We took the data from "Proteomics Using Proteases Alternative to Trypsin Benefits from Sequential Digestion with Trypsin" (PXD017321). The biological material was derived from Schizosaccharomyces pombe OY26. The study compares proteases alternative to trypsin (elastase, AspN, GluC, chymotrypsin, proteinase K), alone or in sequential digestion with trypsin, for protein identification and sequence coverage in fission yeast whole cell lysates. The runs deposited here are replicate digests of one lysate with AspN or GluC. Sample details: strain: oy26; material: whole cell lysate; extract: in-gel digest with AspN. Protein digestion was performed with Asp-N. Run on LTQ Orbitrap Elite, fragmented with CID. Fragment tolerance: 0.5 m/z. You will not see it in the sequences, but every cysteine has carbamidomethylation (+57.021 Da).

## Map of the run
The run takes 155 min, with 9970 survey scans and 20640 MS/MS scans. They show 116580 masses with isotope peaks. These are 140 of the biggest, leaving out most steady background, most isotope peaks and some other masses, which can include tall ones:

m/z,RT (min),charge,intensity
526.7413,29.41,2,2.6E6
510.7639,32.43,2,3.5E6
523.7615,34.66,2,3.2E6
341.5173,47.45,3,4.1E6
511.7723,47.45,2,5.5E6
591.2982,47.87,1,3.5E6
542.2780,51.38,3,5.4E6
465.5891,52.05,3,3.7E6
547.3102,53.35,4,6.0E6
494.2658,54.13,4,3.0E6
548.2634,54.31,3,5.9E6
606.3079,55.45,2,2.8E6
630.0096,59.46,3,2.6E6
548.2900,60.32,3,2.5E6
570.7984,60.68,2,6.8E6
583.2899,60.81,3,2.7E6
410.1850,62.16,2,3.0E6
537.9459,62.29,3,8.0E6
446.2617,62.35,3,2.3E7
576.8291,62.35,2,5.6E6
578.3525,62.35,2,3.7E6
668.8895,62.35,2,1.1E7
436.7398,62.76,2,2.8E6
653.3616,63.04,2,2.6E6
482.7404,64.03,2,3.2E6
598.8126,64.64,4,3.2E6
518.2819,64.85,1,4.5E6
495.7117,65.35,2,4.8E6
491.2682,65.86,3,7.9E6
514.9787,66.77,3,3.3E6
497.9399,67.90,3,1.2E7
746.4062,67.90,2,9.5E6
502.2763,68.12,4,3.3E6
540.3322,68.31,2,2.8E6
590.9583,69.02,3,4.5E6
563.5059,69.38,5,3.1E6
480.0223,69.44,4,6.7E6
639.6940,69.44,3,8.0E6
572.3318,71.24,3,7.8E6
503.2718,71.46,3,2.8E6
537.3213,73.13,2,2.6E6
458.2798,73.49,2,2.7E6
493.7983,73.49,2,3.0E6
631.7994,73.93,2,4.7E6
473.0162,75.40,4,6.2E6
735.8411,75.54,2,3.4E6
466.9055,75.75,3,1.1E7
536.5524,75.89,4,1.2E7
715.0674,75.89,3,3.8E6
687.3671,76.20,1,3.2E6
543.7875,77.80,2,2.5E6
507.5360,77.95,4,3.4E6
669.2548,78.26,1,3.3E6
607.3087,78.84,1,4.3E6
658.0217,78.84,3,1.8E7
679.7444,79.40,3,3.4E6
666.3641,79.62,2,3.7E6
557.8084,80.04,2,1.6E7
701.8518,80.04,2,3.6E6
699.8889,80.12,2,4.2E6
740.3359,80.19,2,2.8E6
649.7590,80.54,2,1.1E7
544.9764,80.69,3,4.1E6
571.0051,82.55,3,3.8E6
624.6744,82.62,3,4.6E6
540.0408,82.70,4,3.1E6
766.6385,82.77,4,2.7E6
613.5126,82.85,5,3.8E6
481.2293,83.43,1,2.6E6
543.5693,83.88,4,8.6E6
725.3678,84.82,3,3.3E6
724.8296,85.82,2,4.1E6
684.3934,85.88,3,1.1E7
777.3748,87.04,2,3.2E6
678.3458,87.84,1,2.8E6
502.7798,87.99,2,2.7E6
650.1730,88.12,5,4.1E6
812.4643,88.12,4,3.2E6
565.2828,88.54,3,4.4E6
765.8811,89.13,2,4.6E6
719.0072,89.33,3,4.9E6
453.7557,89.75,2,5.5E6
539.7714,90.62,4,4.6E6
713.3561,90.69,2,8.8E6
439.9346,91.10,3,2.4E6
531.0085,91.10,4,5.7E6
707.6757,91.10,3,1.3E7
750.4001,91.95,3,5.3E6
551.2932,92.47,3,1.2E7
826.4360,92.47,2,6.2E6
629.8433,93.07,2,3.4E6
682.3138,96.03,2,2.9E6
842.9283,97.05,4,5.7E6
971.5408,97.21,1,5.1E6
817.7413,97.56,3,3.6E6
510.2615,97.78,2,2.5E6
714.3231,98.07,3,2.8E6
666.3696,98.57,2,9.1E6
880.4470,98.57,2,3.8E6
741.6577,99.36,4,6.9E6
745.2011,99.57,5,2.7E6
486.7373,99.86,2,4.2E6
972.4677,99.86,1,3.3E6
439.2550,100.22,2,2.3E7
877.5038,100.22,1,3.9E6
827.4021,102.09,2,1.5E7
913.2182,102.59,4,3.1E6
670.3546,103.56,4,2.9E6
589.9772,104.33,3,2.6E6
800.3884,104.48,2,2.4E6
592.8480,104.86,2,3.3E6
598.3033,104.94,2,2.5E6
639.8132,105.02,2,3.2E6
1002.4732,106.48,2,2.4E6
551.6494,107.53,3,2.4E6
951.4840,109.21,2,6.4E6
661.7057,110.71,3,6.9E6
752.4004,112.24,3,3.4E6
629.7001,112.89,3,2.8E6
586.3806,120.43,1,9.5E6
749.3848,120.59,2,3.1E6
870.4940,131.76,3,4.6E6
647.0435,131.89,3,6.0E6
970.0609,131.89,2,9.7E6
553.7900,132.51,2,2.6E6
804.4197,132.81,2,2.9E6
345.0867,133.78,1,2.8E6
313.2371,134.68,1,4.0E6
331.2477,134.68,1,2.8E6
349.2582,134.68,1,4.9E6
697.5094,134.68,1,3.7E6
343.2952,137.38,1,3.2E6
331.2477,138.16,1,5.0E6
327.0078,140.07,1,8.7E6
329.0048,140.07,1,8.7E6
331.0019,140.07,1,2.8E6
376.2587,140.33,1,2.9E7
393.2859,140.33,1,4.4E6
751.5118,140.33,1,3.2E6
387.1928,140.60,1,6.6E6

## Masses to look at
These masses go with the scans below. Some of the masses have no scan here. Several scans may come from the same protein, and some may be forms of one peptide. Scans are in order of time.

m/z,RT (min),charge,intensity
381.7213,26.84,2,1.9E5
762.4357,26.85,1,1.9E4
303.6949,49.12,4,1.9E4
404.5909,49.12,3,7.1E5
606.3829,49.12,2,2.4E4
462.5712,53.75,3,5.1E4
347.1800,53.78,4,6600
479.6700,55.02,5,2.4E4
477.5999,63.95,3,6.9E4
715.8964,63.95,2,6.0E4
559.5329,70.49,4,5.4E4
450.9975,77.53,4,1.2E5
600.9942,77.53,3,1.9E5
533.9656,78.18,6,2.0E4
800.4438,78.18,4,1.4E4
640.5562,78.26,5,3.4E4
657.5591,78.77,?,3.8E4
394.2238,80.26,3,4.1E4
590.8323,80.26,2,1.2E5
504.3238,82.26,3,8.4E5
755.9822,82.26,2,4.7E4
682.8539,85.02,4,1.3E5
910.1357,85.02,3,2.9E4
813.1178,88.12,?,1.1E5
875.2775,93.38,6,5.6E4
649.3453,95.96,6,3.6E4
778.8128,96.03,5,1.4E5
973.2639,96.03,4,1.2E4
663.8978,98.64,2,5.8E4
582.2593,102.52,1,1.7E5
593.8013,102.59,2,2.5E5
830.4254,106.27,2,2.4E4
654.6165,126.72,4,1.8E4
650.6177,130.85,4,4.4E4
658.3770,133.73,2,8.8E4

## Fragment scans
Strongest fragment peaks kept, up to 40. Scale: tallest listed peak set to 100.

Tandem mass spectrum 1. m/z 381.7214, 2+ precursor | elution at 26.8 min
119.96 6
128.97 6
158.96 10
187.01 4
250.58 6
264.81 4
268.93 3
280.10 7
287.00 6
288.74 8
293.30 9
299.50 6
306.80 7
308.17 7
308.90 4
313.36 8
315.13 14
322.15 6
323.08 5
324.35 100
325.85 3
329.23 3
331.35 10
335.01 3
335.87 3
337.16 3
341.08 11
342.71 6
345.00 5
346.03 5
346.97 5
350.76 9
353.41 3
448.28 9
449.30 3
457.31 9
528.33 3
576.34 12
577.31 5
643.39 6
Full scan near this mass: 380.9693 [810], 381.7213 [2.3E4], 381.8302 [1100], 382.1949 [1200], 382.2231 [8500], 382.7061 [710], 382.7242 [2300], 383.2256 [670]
Best candidate: DAKKSLT, confident
Source protein: Hydroxymethylglutaryl-CoA synthase (hcs1, P54874)
Interpreted peaks: 119.96 (y1), 158.96 (a2), 187.01 (b2), 315.13 (b3), 324.35 (y6²⁺), 448.28 (y4), 449.30 (y4 isotope), 576.34 (y5), 577.31 (y5 isotope), 643.39 (b6)

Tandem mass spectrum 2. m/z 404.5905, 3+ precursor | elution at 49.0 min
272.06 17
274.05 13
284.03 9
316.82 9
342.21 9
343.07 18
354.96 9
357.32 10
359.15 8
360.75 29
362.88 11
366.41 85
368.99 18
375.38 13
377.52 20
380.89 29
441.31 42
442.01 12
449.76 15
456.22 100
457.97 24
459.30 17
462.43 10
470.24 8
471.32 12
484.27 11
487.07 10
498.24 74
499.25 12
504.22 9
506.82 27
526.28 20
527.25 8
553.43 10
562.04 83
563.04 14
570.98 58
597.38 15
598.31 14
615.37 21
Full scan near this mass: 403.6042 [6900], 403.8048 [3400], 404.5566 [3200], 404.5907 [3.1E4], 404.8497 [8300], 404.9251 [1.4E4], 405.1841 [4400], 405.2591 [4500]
Best candidate: DRILVQRIKA, confident
Source protein: 10 kDa heat shock protein, mitochondrial (hsp10, O59804)
Interpreted peaks: 272.06 (b2), 366.41 (y9³⁺), 441.31 (b7²⁺), 498.24 (b4), 499.25 (b4 isotope), 562.04 (b9²⁺), 597.38 (b5), 615.37 (y5)

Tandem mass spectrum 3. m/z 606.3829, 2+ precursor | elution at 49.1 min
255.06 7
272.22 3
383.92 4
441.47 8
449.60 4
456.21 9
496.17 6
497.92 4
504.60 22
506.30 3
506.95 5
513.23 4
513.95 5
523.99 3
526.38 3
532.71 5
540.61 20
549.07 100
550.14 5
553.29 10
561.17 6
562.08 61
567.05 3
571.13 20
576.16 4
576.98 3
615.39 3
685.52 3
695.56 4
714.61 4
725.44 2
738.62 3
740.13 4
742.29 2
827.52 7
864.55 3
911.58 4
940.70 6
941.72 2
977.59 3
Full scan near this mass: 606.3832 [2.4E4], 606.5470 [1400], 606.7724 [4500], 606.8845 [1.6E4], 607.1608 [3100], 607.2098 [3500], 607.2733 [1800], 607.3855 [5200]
The same neutral mass as scan 2, at another charge and at about the same time. Shared peaks include that scan's b2, b9²⁺ and y5.
Best candidate: DRILVQRIKA, confident
Source protein: 10 kDa heat shock protein, mitochondrial (hsp10, O59804)
Interpreted peaks: 255.06 (b2-NH3), 272.22 (b2), 549.07 (y9²⁺), 553.29 (b9-H2O²⁺ or b9-NH3²⁺), 562.08 (b9²⁺), 615.39 (y5), 714.61 (y6), 725.44 (b6), 827.52 (y7), 864.55 (b7-NH3), 940.70 (y8), 941.72 (y8 isotope), 977.59 (b8-NH3)

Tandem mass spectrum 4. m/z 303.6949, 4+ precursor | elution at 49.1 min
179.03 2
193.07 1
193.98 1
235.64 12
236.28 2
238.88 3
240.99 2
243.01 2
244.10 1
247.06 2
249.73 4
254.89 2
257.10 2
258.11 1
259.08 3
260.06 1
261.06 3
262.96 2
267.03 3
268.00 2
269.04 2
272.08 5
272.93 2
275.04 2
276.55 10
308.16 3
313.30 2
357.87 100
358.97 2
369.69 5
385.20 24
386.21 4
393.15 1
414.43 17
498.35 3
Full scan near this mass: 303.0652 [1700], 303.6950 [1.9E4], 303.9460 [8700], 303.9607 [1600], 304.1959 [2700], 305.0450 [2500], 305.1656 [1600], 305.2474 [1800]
Best candidate: DRILVQRIKA, confident
Source protein: 10 kDa heat shock protein, mitochondrial (hsp10, O59804)
Interpreted peaks: 272.08 (b2), 276.55 (y7³⁺), 308.16 (y5²⁺), 357.87 (y6²⁺), 385.20 (b3), 386.21 (b3 isotope), 414.43 (y7²⁺), 498.35 (b4)

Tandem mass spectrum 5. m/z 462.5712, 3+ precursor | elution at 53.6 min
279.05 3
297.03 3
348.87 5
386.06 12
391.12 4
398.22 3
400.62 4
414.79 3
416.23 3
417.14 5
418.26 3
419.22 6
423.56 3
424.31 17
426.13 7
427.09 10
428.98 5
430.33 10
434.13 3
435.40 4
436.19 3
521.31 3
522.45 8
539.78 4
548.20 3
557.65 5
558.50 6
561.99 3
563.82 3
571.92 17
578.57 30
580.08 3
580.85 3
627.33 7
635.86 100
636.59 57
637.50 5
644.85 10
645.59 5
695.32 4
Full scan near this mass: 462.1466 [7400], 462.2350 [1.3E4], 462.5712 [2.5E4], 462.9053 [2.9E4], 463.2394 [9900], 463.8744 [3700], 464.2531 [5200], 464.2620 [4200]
Best candidate: DMFRRSYSVKP, probable
Source protein: Hydroxymethylglutaryl-CoA synthase (hcs1, P54874)
Interpreted peaks: 424.31 (y10³⁺ or b10³⁺), 430.33 (y4), 571.92 (b9²⁺), 635.86 (y10²⁺ or b10²⁺)

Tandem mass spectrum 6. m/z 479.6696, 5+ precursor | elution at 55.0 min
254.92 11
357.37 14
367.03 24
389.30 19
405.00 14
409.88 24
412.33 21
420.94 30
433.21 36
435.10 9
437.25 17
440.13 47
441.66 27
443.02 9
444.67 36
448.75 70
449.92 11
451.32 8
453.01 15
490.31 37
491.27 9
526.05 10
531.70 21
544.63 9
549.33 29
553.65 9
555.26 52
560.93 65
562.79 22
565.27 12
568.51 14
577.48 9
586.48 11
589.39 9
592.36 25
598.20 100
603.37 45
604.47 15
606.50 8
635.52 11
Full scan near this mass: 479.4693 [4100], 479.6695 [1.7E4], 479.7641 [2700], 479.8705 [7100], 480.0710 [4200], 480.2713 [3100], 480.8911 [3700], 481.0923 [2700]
Best candidate: DSQKKVGFFKPKSNAQLTKLE selected as M+1, probable
Source protein: Probable Rho-GTPase-activating protein 7 (rga7, O94466)
Interpreted peaks: 389.30 (y3), 490.31 (y4), 491.27 (y4 isotope), 555.26 (b15³⁺), 603.37 (y5), 604.47 (y5 isotope)

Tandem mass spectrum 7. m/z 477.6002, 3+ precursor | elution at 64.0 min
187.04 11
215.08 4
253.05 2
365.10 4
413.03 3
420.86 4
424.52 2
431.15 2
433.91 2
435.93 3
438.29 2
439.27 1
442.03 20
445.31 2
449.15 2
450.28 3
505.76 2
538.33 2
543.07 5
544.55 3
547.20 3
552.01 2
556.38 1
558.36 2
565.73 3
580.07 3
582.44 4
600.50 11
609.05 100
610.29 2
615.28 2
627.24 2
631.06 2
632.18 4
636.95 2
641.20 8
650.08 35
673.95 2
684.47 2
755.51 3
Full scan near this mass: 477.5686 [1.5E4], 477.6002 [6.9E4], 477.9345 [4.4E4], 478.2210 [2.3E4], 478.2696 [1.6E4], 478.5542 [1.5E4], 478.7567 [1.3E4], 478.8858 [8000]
Best candidate: DVSEIAKKTNLVN, confident
Source protein: Hydroxymethylglutaryl-CoA synthase (hcs1, P54874)
Interpreted peaks: 187.04 (a2), 600.50 (b11²⁺), 609.05 (y11²⁺), 615.28 (b6), 641.20 (b12-H2O²⁺), 650.08 (b12²⁺)

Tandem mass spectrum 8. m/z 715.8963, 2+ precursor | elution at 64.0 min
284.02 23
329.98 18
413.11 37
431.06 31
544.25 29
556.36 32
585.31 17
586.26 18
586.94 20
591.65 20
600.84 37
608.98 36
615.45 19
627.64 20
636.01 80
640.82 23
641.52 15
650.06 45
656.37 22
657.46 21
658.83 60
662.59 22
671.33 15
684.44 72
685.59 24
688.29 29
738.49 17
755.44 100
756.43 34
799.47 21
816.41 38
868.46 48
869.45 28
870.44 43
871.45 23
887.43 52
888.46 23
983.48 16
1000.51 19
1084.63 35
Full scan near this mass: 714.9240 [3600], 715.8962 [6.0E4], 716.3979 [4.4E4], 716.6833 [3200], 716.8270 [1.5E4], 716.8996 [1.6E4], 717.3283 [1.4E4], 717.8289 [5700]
Best candidate: DVSEIAKKTNLVN, confident
Source protein: Hydroxymethylglutaryl-CoA synthase (hcs1, P54874)
Interpreted peaks: 284.02 (b3-H2O), 413.11 (b4-H2O), 431.06 (b4), 544.25 (b5), 608.98 (y11²⁺), 658.83 (y12²⁺), 671.33 (y6-NH3), 688.29 (y6), 799.47 (y7-NH3), 816.41 (y7), 871.45 (b8), 887.43 (y8), 888.46 (y8 isotope), 983.48 (y9-NH3), 1000.51 (y9)

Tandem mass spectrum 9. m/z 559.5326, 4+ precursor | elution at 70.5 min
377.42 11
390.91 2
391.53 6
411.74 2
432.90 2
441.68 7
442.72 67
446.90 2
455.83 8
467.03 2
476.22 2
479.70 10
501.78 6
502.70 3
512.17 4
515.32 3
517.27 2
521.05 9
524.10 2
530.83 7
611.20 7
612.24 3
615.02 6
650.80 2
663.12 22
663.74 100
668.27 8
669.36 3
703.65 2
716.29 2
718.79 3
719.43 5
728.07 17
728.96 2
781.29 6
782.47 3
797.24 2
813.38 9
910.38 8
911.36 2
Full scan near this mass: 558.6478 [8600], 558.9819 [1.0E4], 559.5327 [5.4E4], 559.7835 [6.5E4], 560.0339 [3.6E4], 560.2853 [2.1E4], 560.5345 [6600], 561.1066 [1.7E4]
Best candidate: DHCVVGIEPNYEGIARHLR, probable
Source protein: Fumarate hydratase, mitochondrial (fum1, O94552)
Interpreted peaks: 442.72 (y11³⁺), 455.83 (b8²⁺), 479.70 (y12-H2O³⁺), 512.17 (b4), 611.20 (b5), 612.24 (b5 isotope), 615.02 (y10²⁺), 663.74 (y11²⁺), 668.27 (b6), 669.36 (b6 isotope), 728.07 (y12²⁺), 781.29 (b7), 782.47 (b7 isotope), 813.38 (y14²⁺), 910.38 (b8), 911.36 (b8 isotope)

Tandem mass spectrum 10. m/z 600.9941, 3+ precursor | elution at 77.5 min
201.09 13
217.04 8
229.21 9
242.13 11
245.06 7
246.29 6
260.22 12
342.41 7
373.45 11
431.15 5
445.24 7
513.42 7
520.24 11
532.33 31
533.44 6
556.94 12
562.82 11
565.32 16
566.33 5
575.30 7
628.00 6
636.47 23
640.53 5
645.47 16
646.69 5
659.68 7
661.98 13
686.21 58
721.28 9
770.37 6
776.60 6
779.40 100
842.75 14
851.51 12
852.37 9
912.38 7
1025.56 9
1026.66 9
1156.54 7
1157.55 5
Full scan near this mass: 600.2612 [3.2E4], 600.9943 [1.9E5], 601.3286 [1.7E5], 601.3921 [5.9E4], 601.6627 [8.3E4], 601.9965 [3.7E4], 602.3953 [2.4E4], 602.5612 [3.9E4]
Best candidate: DEWVRPELMISAKKV, confident
Source protein: Fumarate hydratase, mitochondrial (fum1, O94552)
Interpreted peaks: 217.04 (a2), 229.21 (y2-NH3), 245.06 (b2), 431.15 (b3), 532.33 (y5), 533.44 (y5 isotope), 562.82 (y14³⁺), 636.47 (y11²⁺), 645.47 (y6), 686.21 (y12²⁺ or b5), 776.60 (y7), 779.40 (y13²⁺), 842.75 (b14²⁺), 912.38 (b7), 1025.56 (b8), 1156.54 (b9), 1157.55 (b9 isotope)

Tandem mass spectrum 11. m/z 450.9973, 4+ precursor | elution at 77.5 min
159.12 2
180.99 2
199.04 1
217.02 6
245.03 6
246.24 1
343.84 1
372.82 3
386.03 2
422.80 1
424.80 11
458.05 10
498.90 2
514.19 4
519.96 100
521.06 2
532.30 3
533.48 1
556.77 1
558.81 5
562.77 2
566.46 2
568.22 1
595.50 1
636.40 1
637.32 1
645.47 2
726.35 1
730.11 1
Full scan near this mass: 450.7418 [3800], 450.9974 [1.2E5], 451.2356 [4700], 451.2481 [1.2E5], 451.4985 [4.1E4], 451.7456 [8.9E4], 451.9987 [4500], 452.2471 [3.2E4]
Best candidate: DEWVRPELMISAKKV, confident
Source protein: Fumarate hydratase, mitochondrial (fum1, O94552)
Interpreted peaks: 217.02 (a2), 245.03 (b2), 372.82 (y10³⁺), 424.80 (y11³⁺), 458.05 (y12³⁺), 519.96 (y13³⁺), 532.30 (y5), 533.48 (y5 isotope), 558.81 (y10²⁺)

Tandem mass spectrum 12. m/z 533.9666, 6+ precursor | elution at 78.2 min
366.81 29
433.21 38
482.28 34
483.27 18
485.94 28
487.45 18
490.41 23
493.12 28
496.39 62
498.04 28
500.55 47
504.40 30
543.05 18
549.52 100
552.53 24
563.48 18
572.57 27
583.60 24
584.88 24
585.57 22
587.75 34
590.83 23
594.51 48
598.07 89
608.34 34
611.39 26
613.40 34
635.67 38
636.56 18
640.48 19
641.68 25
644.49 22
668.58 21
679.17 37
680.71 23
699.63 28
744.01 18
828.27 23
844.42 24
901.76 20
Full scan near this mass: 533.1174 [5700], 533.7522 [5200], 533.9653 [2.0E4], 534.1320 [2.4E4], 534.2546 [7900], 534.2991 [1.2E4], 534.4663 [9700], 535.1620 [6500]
Best candidate: DVKVAEKVSKLTNIEFKTAPNKFEALAAH, probable
Source protein: Fumarate hydratase, mitochondrial (fum1, O94552)
Interpreted peaks: 482.28 (y5), 543.05 (b10²⁺), 549.52 (y10²⁺), 584.88 (y11²⁺), 611.39 (y6), 699.63 (y13²⁺), 828.27 (b15²⁺), 901.76 (b16²⁺)

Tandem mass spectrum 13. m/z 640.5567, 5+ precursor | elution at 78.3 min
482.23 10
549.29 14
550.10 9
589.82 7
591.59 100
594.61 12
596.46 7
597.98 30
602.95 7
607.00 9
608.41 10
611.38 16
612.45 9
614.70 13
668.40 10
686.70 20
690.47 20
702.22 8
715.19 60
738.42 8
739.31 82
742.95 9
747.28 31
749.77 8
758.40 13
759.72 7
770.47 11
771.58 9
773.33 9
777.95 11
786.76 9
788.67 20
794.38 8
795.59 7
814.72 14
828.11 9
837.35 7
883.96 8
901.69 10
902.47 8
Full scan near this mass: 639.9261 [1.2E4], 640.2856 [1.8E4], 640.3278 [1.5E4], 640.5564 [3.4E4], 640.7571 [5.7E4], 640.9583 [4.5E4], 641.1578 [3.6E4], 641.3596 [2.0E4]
The same neutral mass as scan 12, at another charge and at about the same time. Recurring here: that scan's b15²⁺, b16²⁺, y5 and y6.
Best candidate: DVKVAEKVSKLTNIEFKTAPNKFEALAAH, probable
Source protein: Fumarate hydratase, mitochondrial (fum1, O94552)
Interpreted peaks: 482.23 (y5), 596.46 (y16³⁺), 611.38 (y6), 758.40 (y7), 770.47 (b7), 773.33 (y14²⁺), 814.72 (b22³⁺), 828.11 (b15²⁺), 837.35 (y15²⁺), 901.69 (b16²⁺)

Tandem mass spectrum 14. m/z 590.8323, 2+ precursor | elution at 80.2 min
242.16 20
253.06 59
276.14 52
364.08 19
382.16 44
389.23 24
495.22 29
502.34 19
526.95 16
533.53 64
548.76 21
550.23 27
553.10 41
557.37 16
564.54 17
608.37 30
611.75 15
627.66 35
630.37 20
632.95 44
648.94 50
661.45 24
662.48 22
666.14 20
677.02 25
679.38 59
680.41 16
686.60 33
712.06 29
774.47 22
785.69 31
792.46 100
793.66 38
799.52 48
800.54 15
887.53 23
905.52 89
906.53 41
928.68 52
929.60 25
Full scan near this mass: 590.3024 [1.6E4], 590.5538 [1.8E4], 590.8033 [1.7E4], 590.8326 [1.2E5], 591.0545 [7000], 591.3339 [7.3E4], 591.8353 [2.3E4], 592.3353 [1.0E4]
Best candidate: DHELLAIIKE, confident
Source protein: 10 kDa heat shock protein, mitochondrial (hsp10, O59804)
Interpreted peaks: 253.06 (b2), 276.14 (y2), 364.08 (b3-H2O), 382.16 (b3), 389.23 (y3), 495.22 (b4), 502.34 (y4), 533.53 (y9²⁺), 608.37 (b5), 679.38 (b6), 680.41 (b6 isotope), 686.60 (y6), 774.47 (b7-H2O), 792.46 (b7), 799.52 (y7), 800.54 (y7 isotope), 887.53 (b8-H2O), 905.52 (b8), 906.53 (b8 isotope), 928.68 (y8), 929.60 (y8 isotope)

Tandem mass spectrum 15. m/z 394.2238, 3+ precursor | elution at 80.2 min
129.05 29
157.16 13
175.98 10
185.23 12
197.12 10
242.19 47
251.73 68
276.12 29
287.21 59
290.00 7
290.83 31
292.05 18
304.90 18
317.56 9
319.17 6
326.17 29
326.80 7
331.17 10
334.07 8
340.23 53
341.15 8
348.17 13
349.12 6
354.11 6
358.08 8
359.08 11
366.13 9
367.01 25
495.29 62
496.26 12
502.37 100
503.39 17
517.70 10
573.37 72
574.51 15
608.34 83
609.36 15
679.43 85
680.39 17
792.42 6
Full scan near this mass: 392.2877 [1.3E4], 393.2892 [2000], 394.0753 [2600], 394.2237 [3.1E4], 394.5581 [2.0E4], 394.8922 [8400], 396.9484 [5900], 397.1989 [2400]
Same neutral mass as scan 14, in a different charge state and at about the same time. Shared peaks include scan 14's b4, b5, b6, b7, y2 and y4.
Best candidate: DHELLAIIKE, confident
Source protein: 10 kDa heat shock protein, mitochondrial (hsp10, O59804)
Interpreted peaks: 251.73 (y4²⁺), 276.12 (y2), 287.21 (y5²⁺), 304.90 (b5²⁺), 331.17 (b6-H2O²⁺), 340.23 (b6²⁺), 354.11 (a3), 495.29 (b4), 496.26 (b4 isotope), 502.37 (y4), 503.39 (y4 isotope), 517.70 (b9²⁺), 573.37 (y5), 574.51 (y5 isotope), 608.34 (b5), 609.36 (b5 isotope), 679.43 (b6), 680.39 (b6 isotope), 792.42 (b7)

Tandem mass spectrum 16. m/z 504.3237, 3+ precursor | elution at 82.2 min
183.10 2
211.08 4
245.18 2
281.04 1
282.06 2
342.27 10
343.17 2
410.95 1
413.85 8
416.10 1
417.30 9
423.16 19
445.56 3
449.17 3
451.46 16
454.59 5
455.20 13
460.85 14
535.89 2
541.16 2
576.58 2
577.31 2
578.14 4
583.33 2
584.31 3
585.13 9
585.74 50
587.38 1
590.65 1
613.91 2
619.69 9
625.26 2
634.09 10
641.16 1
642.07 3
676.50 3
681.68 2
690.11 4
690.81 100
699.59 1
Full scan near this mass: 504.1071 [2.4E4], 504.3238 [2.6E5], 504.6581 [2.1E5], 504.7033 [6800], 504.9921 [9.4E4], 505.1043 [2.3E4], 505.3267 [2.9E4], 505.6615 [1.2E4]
Best candidate: [Acetyl]-ATKLKSAKSIVPLL, confident
Source protein: 10 kDa heat shock protein, mitochondrial (hsp10, O59804)
Interpreted peaks: 342.27 (y3), 423.16 (b12³⁺ or y4-H2O), 460.85 (b13³⁺ or y13-H2O³⁺), 584.31 (b5), 585.13 (y11²⁺), 585.74 (b11²⁺), 634.09 (b12²⁺), 690.81 (b13²⁺)

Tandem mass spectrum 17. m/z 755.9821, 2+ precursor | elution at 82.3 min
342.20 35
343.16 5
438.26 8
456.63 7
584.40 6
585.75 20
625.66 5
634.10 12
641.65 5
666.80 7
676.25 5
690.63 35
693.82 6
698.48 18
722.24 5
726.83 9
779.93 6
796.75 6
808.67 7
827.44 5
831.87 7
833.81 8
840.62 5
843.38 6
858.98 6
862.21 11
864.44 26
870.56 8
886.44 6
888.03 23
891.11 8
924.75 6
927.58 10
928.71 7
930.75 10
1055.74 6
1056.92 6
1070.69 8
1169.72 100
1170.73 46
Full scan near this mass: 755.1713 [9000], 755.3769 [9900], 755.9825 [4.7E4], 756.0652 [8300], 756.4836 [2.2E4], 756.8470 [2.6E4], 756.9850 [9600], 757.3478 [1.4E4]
The same neutral mass as scan 16, in a different charge state and at about the same time. Shared peaks include scan 16's b5, b12²⁺ and y3.
Best candidate: [Acetyl]-ATKLKSAKSIVPLL, confident
Source protein: 10 kDa heat shock protein, mitochondrial (hsp10, O59804)
Interpreted peaks: 342.20 (y3), 438.26 (b4-H2O), 584.40 (b5), 634.10 (b12²⁺), 690.63 (b13²⁺ or y13-H2O²⁺), 840.62 (y8), 870.56 (b8), 927.58 (y9), 928.71 (y9 isotope), 1055.74 (y10), 1070.69 (b10), 1169.72 (b11), 1170.73 (b11 isotope)

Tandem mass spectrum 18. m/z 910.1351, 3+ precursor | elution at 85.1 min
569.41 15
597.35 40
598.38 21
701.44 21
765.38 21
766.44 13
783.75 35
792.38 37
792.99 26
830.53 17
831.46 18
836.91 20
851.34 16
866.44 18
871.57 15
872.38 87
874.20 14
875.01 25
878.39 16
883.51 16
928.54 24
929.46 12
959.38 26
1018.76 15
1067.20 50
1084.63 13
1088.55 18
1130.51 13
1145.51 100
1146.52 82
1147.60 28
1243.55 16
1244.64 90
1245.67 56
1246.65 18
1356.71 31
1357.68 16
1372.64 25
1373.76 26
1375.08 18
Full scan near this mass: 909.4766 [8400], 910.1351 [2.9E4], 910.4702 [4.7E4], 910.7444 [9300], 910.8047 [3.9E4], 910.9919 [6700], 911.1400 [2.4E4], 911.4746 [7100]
Best candidate: DRVLLPAYGGSNIKVGEEEYSLYR, confident
Source protein: 10 kDa heat shock protein, mitochondrial (hsp10, O59804)
Interpreted peaks: 597.35 (b5), 598.38 (b5 isotope), 701.44 (y5), 765.38 (b7), 792.38 (b15²⁺), 830.53 (y6), 872.38 (y15²⁺), 928.54 (b8), 929.46 (b8 isotope), 959.38 (y7), 1088.55 (y8), 1130.51 (b21-H2O²⁺), 1145.51 (y9), 1146.52 (y9 isotope), 1243.55 (b12), 1244.64 (y10), 1245.67 (y10 isotope), 1356.71 (b13), 1357.68 (b13 isotope), 1372.64 (y11), 1373.76 (y11 isotope)

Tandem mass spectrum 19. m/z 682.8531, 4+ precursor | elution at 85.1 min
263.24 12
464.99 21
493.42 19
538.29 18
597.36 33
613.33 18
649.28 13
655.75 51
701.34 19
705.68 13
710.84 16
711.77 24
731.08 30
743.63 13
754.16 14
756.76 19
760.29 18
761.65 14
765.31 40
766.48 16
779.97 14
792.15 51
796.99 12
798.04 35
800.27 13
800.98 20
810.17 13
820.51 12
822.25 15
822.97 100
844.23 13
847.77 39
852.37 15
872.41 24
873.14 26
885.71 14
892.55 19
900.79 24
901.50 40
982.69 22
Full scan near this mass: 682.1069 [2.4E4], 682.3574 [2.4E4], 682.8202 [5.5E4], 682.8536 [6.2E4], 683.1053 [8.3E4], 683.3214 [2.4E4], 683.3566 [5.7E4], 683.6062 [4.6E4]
The same neutral mass as scan 18, at another charge and at about the same time. Shared peaks include scan 18's b5, b7, y5 and y15²⁺.
Best candidate: DRVLLPAYGGSNIKVGEEEYSLYR, confident
Source protein: 10 kDa heat shock protein, mitochondrial (hsp10, O59804)
Interpreted peaks: 464.99 (b8²⁺), 493.42 (b9²⁺), 538.29 (y4), 597.36 (b5), 613.33 (b12-H2O²⁺), 655.75 (y17³⁺), 701.34 (y5), 731.08 (b20³⁺), 760.29 (b21³⁺), 765.31 (b7), 766.48 (b7 isotope), 798.04 (b22³⁺), 800.27 (y13²⁺), 844.23 (y14²⁺), 852.37 (b23³⁺), 872.41 (y15²⁺), 885.71 (b17²⁺), 900.79 (y16²⁺), 982.69 (y17²⁺)

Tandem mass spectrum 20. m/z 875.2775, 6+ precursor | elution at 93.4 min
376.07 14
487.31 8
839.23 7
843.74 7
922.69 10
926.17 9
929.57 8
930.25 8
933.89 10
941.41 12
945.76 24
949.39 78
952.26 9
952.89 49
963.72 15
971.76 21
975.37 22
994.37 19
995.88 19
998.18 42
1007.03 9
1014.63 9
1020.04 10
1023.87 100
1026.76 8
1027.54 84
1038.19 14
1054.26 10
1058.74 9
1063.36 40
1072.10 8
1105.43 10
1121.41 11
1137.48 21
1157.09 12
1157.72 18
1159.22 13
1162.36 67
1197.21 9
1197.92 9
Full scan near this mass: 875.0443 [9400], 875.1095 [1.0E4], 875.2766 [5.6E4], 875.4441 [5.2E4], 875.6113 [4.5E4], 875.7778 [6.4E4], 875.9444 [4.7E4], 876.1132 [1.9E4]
Best candidate: not identified

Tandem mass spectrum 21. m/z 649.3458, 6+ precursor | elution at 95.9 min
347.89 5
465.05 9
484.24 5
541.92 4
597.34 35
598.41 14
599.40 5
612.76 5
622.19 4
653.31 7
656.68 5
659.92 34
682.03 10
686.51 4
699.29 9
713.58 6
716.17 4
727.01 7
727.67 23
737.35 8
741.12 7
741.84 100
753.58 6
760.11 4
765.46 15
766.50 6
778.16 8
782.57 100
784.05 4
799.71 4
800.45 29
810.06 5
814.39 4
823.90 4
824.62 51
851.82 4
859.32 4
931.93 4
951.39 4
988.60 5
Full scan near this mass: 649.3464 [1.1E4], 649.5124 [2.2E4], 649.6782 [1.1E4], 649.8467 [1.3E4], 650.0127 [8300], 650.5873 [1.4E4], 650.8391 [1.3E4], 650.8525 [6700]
Best candidate: DRVLLPAYGGSNIKVGEEEYSLYRDHELLAIIKE selected as M+1, probable
Source protein: 10 kDa heat shock protein, mitochondrial (hsp10, O59804)
Interpreted peaks: 347.89 (b6²⁺), 465.05 (b8²⁺ or y8²⁺), 597.34 (b5), 598.41 (b5 isotope), 686.51 (y6), 737.35 (a7), 765.46 (b7), 766.50 (b7 isotope), 782.57 (y7-NH3)

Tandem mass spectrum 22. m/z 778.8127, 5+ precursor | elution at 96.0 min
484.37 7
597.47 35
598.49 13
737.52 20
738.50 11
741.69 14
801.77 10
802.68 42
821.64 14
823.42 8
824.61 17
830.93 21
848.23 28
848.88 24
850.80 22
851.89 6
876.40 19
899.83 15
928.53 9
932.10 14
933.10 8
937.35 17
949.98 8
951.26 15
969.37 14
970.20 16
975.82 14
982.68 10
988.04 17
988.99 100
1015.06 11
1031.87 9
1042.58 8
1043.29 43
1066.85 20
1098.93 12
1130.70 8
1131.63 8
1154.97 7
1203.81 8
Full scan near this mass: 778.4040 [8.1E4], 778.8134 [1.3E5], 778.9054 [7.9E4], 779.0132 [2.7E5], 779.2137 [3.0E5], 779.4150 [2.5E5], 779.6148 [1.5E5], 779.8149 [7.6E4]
Best candidate: DRVLLPAYGGSNIKVGEEEYSLYRDHELLAIIKE, probable
Source protein: 10 kDa heat shock protein, mitochondrial (hsp10, O59804)
Interpreted peaks: 597.47 (b5), 598.49 (b5 isotope), 802.68 (y20³⁺), 928.53 (y8 or b8), 932.10 (y15²⁺), 949.98 (b18²⁺), 969.37 (y25³⁺), 1042.58 (b10), 1098.93 (y29³⁺), 1203.81 (y20²⁺)

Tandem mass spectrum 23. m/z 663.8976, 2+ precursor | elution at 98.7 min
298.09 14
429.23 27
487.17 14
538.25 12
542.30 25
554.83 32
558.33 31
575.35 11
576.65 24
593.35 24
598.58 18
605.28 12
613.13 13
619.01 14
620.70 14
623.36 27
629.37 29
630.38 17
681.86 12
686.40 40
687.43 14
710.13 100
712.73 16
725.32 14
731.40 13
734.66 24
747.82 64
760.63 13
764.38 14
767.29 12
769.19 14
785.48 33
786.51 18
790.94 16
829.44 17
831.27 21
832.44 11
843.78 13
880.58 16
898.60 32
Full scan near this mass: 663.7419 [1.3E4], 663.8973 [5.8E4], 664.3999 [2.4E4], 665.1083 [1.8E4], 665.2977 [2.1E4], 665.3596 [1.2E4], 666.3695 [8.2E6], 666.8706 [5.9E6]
Best candidate: DTVIIVKPIDTL, probable
Source protein: NADPH--cytochrome P450 reductase (ccr1, P36587)
Interpreted peaks: 298.09 (b3-H2O), 429.23 (b4), 542.30 (b5), 558.33 (y5), 623.36 (b6-H2O), 686.40 (y6), 687.43 (y6 isotope), 785.48 (y7), 786.51 (y7 isotope), 880.58 (y8-H2O), 898.60 (y8)

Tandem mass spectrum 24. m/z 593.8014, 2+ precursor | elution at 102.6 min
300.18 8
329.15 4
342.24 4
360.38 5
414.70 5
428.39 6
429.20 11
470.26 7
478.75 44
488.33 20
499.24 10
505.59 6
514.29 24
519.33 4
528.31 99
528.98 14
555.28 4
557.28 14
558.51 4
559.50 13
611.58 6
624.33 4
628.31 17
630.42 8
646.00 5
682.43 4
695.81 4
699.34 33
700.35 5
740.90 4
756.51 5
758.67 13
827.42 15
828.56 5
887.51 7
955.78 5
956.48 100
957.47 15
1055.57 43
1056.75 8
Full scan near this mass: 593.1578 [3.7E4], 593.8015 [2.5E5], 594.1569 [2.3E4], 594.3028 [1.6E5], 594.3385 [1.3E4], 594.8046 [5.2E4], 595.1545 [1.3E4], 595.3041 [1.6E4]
Best candidate: DAIEQAAQEVI, confident
Source protein: Fumarate hydratase, mitochondrial (fum1, O94552)
Interpreted peaks: 300.18 (b3), 342.24 (y3-H2O), 360.38 (y3), 429.20 (b4), 470.26 (y4-H2O), 488.33 (y4), 557.28 (b5), 559.50 (y5), 628.31 (b6), 630.42 (y6), 682.43 (b7-NH3), 699.34 (b7), 700.35 (b7 isotope), 827.42 (b8), 828.56 (b8 isotope), 887.51 (y8), 956.48 (b9), 957.47 (b9 isotope), 1055.57 (b10), 1056.75 (b10 isotope)

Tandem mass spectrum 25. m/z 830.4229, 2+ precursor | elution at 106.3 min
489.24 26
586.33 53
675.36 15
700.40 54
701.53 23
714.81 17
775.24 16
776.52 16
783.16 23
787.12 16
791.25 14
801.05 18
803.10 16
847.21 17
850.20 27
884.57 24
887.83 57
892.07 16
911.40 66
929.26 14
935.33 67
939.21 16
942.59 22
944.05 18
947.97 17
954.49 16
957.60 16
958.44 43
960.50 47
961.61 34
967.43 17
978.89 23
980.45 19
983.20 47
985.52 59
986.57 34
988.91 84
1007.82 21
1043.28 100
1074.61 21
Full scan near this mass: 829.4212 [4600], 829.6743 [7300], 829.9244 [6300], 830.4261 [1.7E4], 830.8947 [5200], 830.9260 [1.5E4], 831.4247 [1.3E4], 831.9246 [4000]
Best candidate: DSLM[Oxidation]LVTALNPHIGY, probable
Source protein: Fumarate hydratase, mitochondrial (fum1, O94552)
Interpreted peaks: 489.24 (y4), 586.33 (y5), 675.36 (b6), 700.40 (y6), 701.53 (y6 isotope), 776.52 (b7), 884.57 (y8), 942.59 (b9-H2O), 960.50 (b9), 961.61 (b9 isotope), 985.52 (y9), 986.57 (y9 isotope), 1074.61 (b10)

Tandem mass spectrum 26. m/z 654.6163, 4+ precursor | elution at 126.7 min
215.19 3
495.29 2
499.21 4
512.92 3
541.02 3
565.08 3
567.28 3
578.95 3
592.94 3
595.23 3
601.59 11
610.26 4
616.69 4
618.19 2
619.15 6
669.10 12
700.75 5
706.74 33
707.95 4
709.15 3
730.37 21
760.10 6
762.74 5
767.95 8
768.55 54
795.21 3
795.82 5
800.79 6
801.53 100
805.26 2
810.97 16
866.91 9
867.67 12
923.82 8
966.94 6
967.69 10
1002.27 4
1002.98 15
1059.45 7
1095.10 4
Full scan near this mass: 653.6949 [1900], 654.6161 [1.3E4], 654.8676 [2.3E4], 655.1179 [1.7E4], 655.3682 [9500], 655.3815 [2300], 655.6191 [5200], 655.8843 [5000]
Best candidate: DVVNALASILTTVDVDGM[Oxidation]KAVKALR, confident
Source protein: NADPH--cytochrome P450 reductase (ccr1, P36587)
Interpreted peaks: 215.19 (b2), 495.29 (y9²⁺), 499.21 (b5), 595.23 (b6-NH3), 669.10 (y19³⁺), 706.74 (b14²⁺ or y20³⁺), 730.37 (y21³⁺), 760.10 (y14²⁺), 768.55 (y22³⁺ or y7-NH3), 801.53 (y23³⁺ or y15-H2O²⁺), 866.91 (y16²⁺), 923.82 (y17²⁺), 1002.98 (y19²⁺), 1059.45 (y20²⁺)

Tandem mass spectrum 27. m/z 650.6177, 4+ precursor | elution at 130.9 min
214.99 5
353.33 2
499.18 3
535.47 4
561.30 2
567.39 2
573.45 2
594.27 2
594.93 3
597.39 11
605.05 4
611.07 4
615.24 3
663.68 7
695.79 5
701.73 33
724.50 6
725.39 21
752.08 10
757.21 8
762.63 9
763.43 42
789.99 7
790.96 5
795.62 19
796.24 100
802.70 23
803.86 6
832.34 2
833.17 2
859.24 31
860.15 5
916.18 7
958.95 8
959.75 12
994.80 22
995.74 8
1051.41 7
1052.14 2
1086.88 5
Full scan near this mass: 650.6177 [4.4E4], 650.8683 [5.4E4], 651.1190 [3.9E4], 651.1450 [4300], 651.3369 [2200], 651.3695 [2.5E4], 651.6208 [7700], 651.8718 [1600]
Against scan 26, this peptide measures about 15.99 Da lighter. Recurring here: that scan's b2 and b5. Shifted by that mass, divided by the ion's charge: that scan's y14²⁺ to 752.08, y16²⁺ to 859.24, y19²⁺ to 994.80, y20²⁺ to 1051.41.
Best candidate: DVVNALASILTTVDVDGMKAVKALR, confident
Source protein: NADPH--cytochrome P450 reductase (ccr1, P36587)
Interpreted peaks: 214.99 (b2), 499.18 (b5), 535.47 (y15³⁺), 701.73 (y13²⁺), 752.08 (y14²⁺), 796.24 (y23³⁺), 802.70 (y15²⁺), 859.24 (y16²⁺), 958.95 (y18²⁺), 994.80 (y19²⁺), 1051.41 (y20²⁺), 1086.88 (y21²⁺)

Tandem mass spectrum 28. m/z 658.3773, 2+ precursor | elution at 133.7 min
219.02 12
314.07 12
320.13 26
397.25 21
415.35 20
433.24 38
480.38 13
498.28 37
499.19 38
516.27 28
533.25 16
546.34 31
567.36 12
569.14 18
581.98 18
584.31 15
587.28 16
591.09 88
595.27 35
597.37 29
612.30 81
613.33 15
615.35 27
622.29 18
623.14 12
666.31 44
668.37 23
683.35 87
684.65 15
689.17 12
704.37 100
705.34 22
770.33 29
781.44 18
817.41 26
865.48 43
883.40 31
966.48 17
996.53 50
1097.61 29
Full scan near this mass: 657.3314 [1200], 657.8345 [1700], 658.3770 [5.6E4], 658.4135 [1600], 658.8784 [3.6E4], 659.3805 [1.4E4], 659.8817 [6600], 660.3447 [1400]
Best candidate: DVVNALASILTTV, confident
Source protein: NADPH--cytochrome P450 reductase (ccr1, P36587)
Interpreted peaks: 219.02 (y2), 314.07 (b3), 320.13 (y3), 433.24 (y4), 499.19 (b5), 546.34 (y5), 584.31 (a6), 595.27 (b6-NH3), 612.30 (b6), 613.33 (b6 isotope), 615.35 (y6-H2O), 666.31 (b7-NH3), 683.35 (b7), 704.37 (y7), 705.34 (y7 isotope), 770.33 (b8), 817.41 (y8), 865.48 (b9-H2O), 883.40 (b9), 996.53 (b10), 1097.61 (b11)

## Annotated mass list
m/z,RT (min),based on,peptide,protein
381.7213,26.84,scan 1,DAKKSLT,hcs1
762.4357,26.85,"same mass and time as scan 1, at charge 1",DAKKSLT,hcs1
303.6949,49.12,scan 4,DRILVQRIKA,hsp10
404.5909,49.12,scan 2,DRILVQRIKA,hsp10
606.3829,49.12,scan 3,DRILVQRIKA,hsp10
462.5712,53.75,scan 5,DMFRRSYSVKP,hcs1
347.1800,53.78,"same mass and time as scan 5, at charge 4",DMFRRSYSVKP,hcs1
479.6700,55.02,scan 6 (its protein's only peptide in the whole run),DSQKKVGFFKPKSNAQLTKLE selected as M+1,rga7 (rests on one peptide)
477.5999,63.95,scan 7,DVSEIAKKTNLVN,hcs1
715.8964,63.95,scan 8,DVSEIAKKTNLVN,hcs1
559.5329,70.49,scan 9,DHCVVGIEPNYEGIARHLR,fum1
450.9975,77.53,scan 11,DEWVRPELMISAKKV,fum1
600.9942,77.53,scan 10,DEWVRPELMISAKKV,fum1
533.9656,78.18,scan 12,DVKVAEKVSKLTNIEFKTAPNKFEALAAH,fum1
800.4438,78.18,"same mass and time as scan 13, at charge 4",DVKVAEKVSKLTNIEFKTAPNKFEALAAH,fum1
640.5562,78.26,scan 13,DVKVAEKVSKLTNIEFKTAPNKFEALAAH,fum1
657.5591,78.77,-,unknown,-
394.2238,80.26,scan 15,DHELLAIIKE,hsp10
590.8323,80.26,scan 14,DHELLAIIKE,hsp10
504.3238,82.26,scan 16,[Acetyl]-ATKLKSAKSIVPLL,hsp10
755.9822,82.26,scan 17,[Acetyl]-ATKLKSAKSIVPLL,hsp10
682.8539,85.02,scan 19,DRVLLPAYGGSNIKVGEEEYSLYR,hsp10
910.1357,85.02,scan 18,DRVLLPAYGGSNIKVGEEEYSLYR,hsp10
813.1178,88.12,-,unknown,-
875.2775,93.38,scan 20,unknown,-
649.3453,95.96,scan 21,DRVLLPAYGGSNIKVGEEEYSLYRDHELLAIIKE selected as M+1,hsp10
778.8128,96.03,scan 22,DRVLLPAYGGSNIKVGEEEYSLYRDHELLAIIKE,hsp10
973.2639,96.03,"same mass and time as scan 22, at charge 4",DRVLLPAYGGSNIKVGEEEYSLYRDHELLAIIKE,hsp10
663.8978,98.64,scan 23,DTVIIVKPIDTL,ccr1
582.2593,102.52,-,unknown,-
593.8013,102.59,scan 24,DAIEQAAQEVI,fum1
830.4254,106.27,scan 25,DSLM[Oxidation]LVTALNPHIGY,fum1
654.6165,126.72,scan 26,DVVNALASILTTVDVDGM[Oxidation]KAVKALR,ccr1
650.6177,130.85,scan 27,DVVNALASILTTVDVDGMKAVKALR,ccr1
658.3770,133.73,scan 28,DVVNALASILTTV,ccr1

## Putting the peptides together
- Scans 1, 5, 7 and 8: 3 peptides of Hydroxymethylglutaryl-CoA synthase (hcs1, P54874). These scans cover residues 289-295, 375-387 and 437-447 of its 447 residues.
- Scans 2, 3, 4, 14, 15, 16, 17, 18, 19, 21 and 22: 5 peptides of 10 kDa heat shock protein, mitochondrial (hsp10, O59804). These scans cover residues 2-25 and 71-104 of its 104 residues.
- Scans 9, 10, 11, 12, 13, 24 and 25: 5 peptides of Fumarate hydratase, mitochondrial (fum1, O94552). These scans cover residues 126-136, 298-326, 440-473 and 506-520 of its 520 residues.
- Scans 23, 26, 27 and 28: 3 peptides of NADPH--cytochrome P450 reductase (ccr1, P36587). These scans cover residues 332-343 and 644-668 of its 678 residues.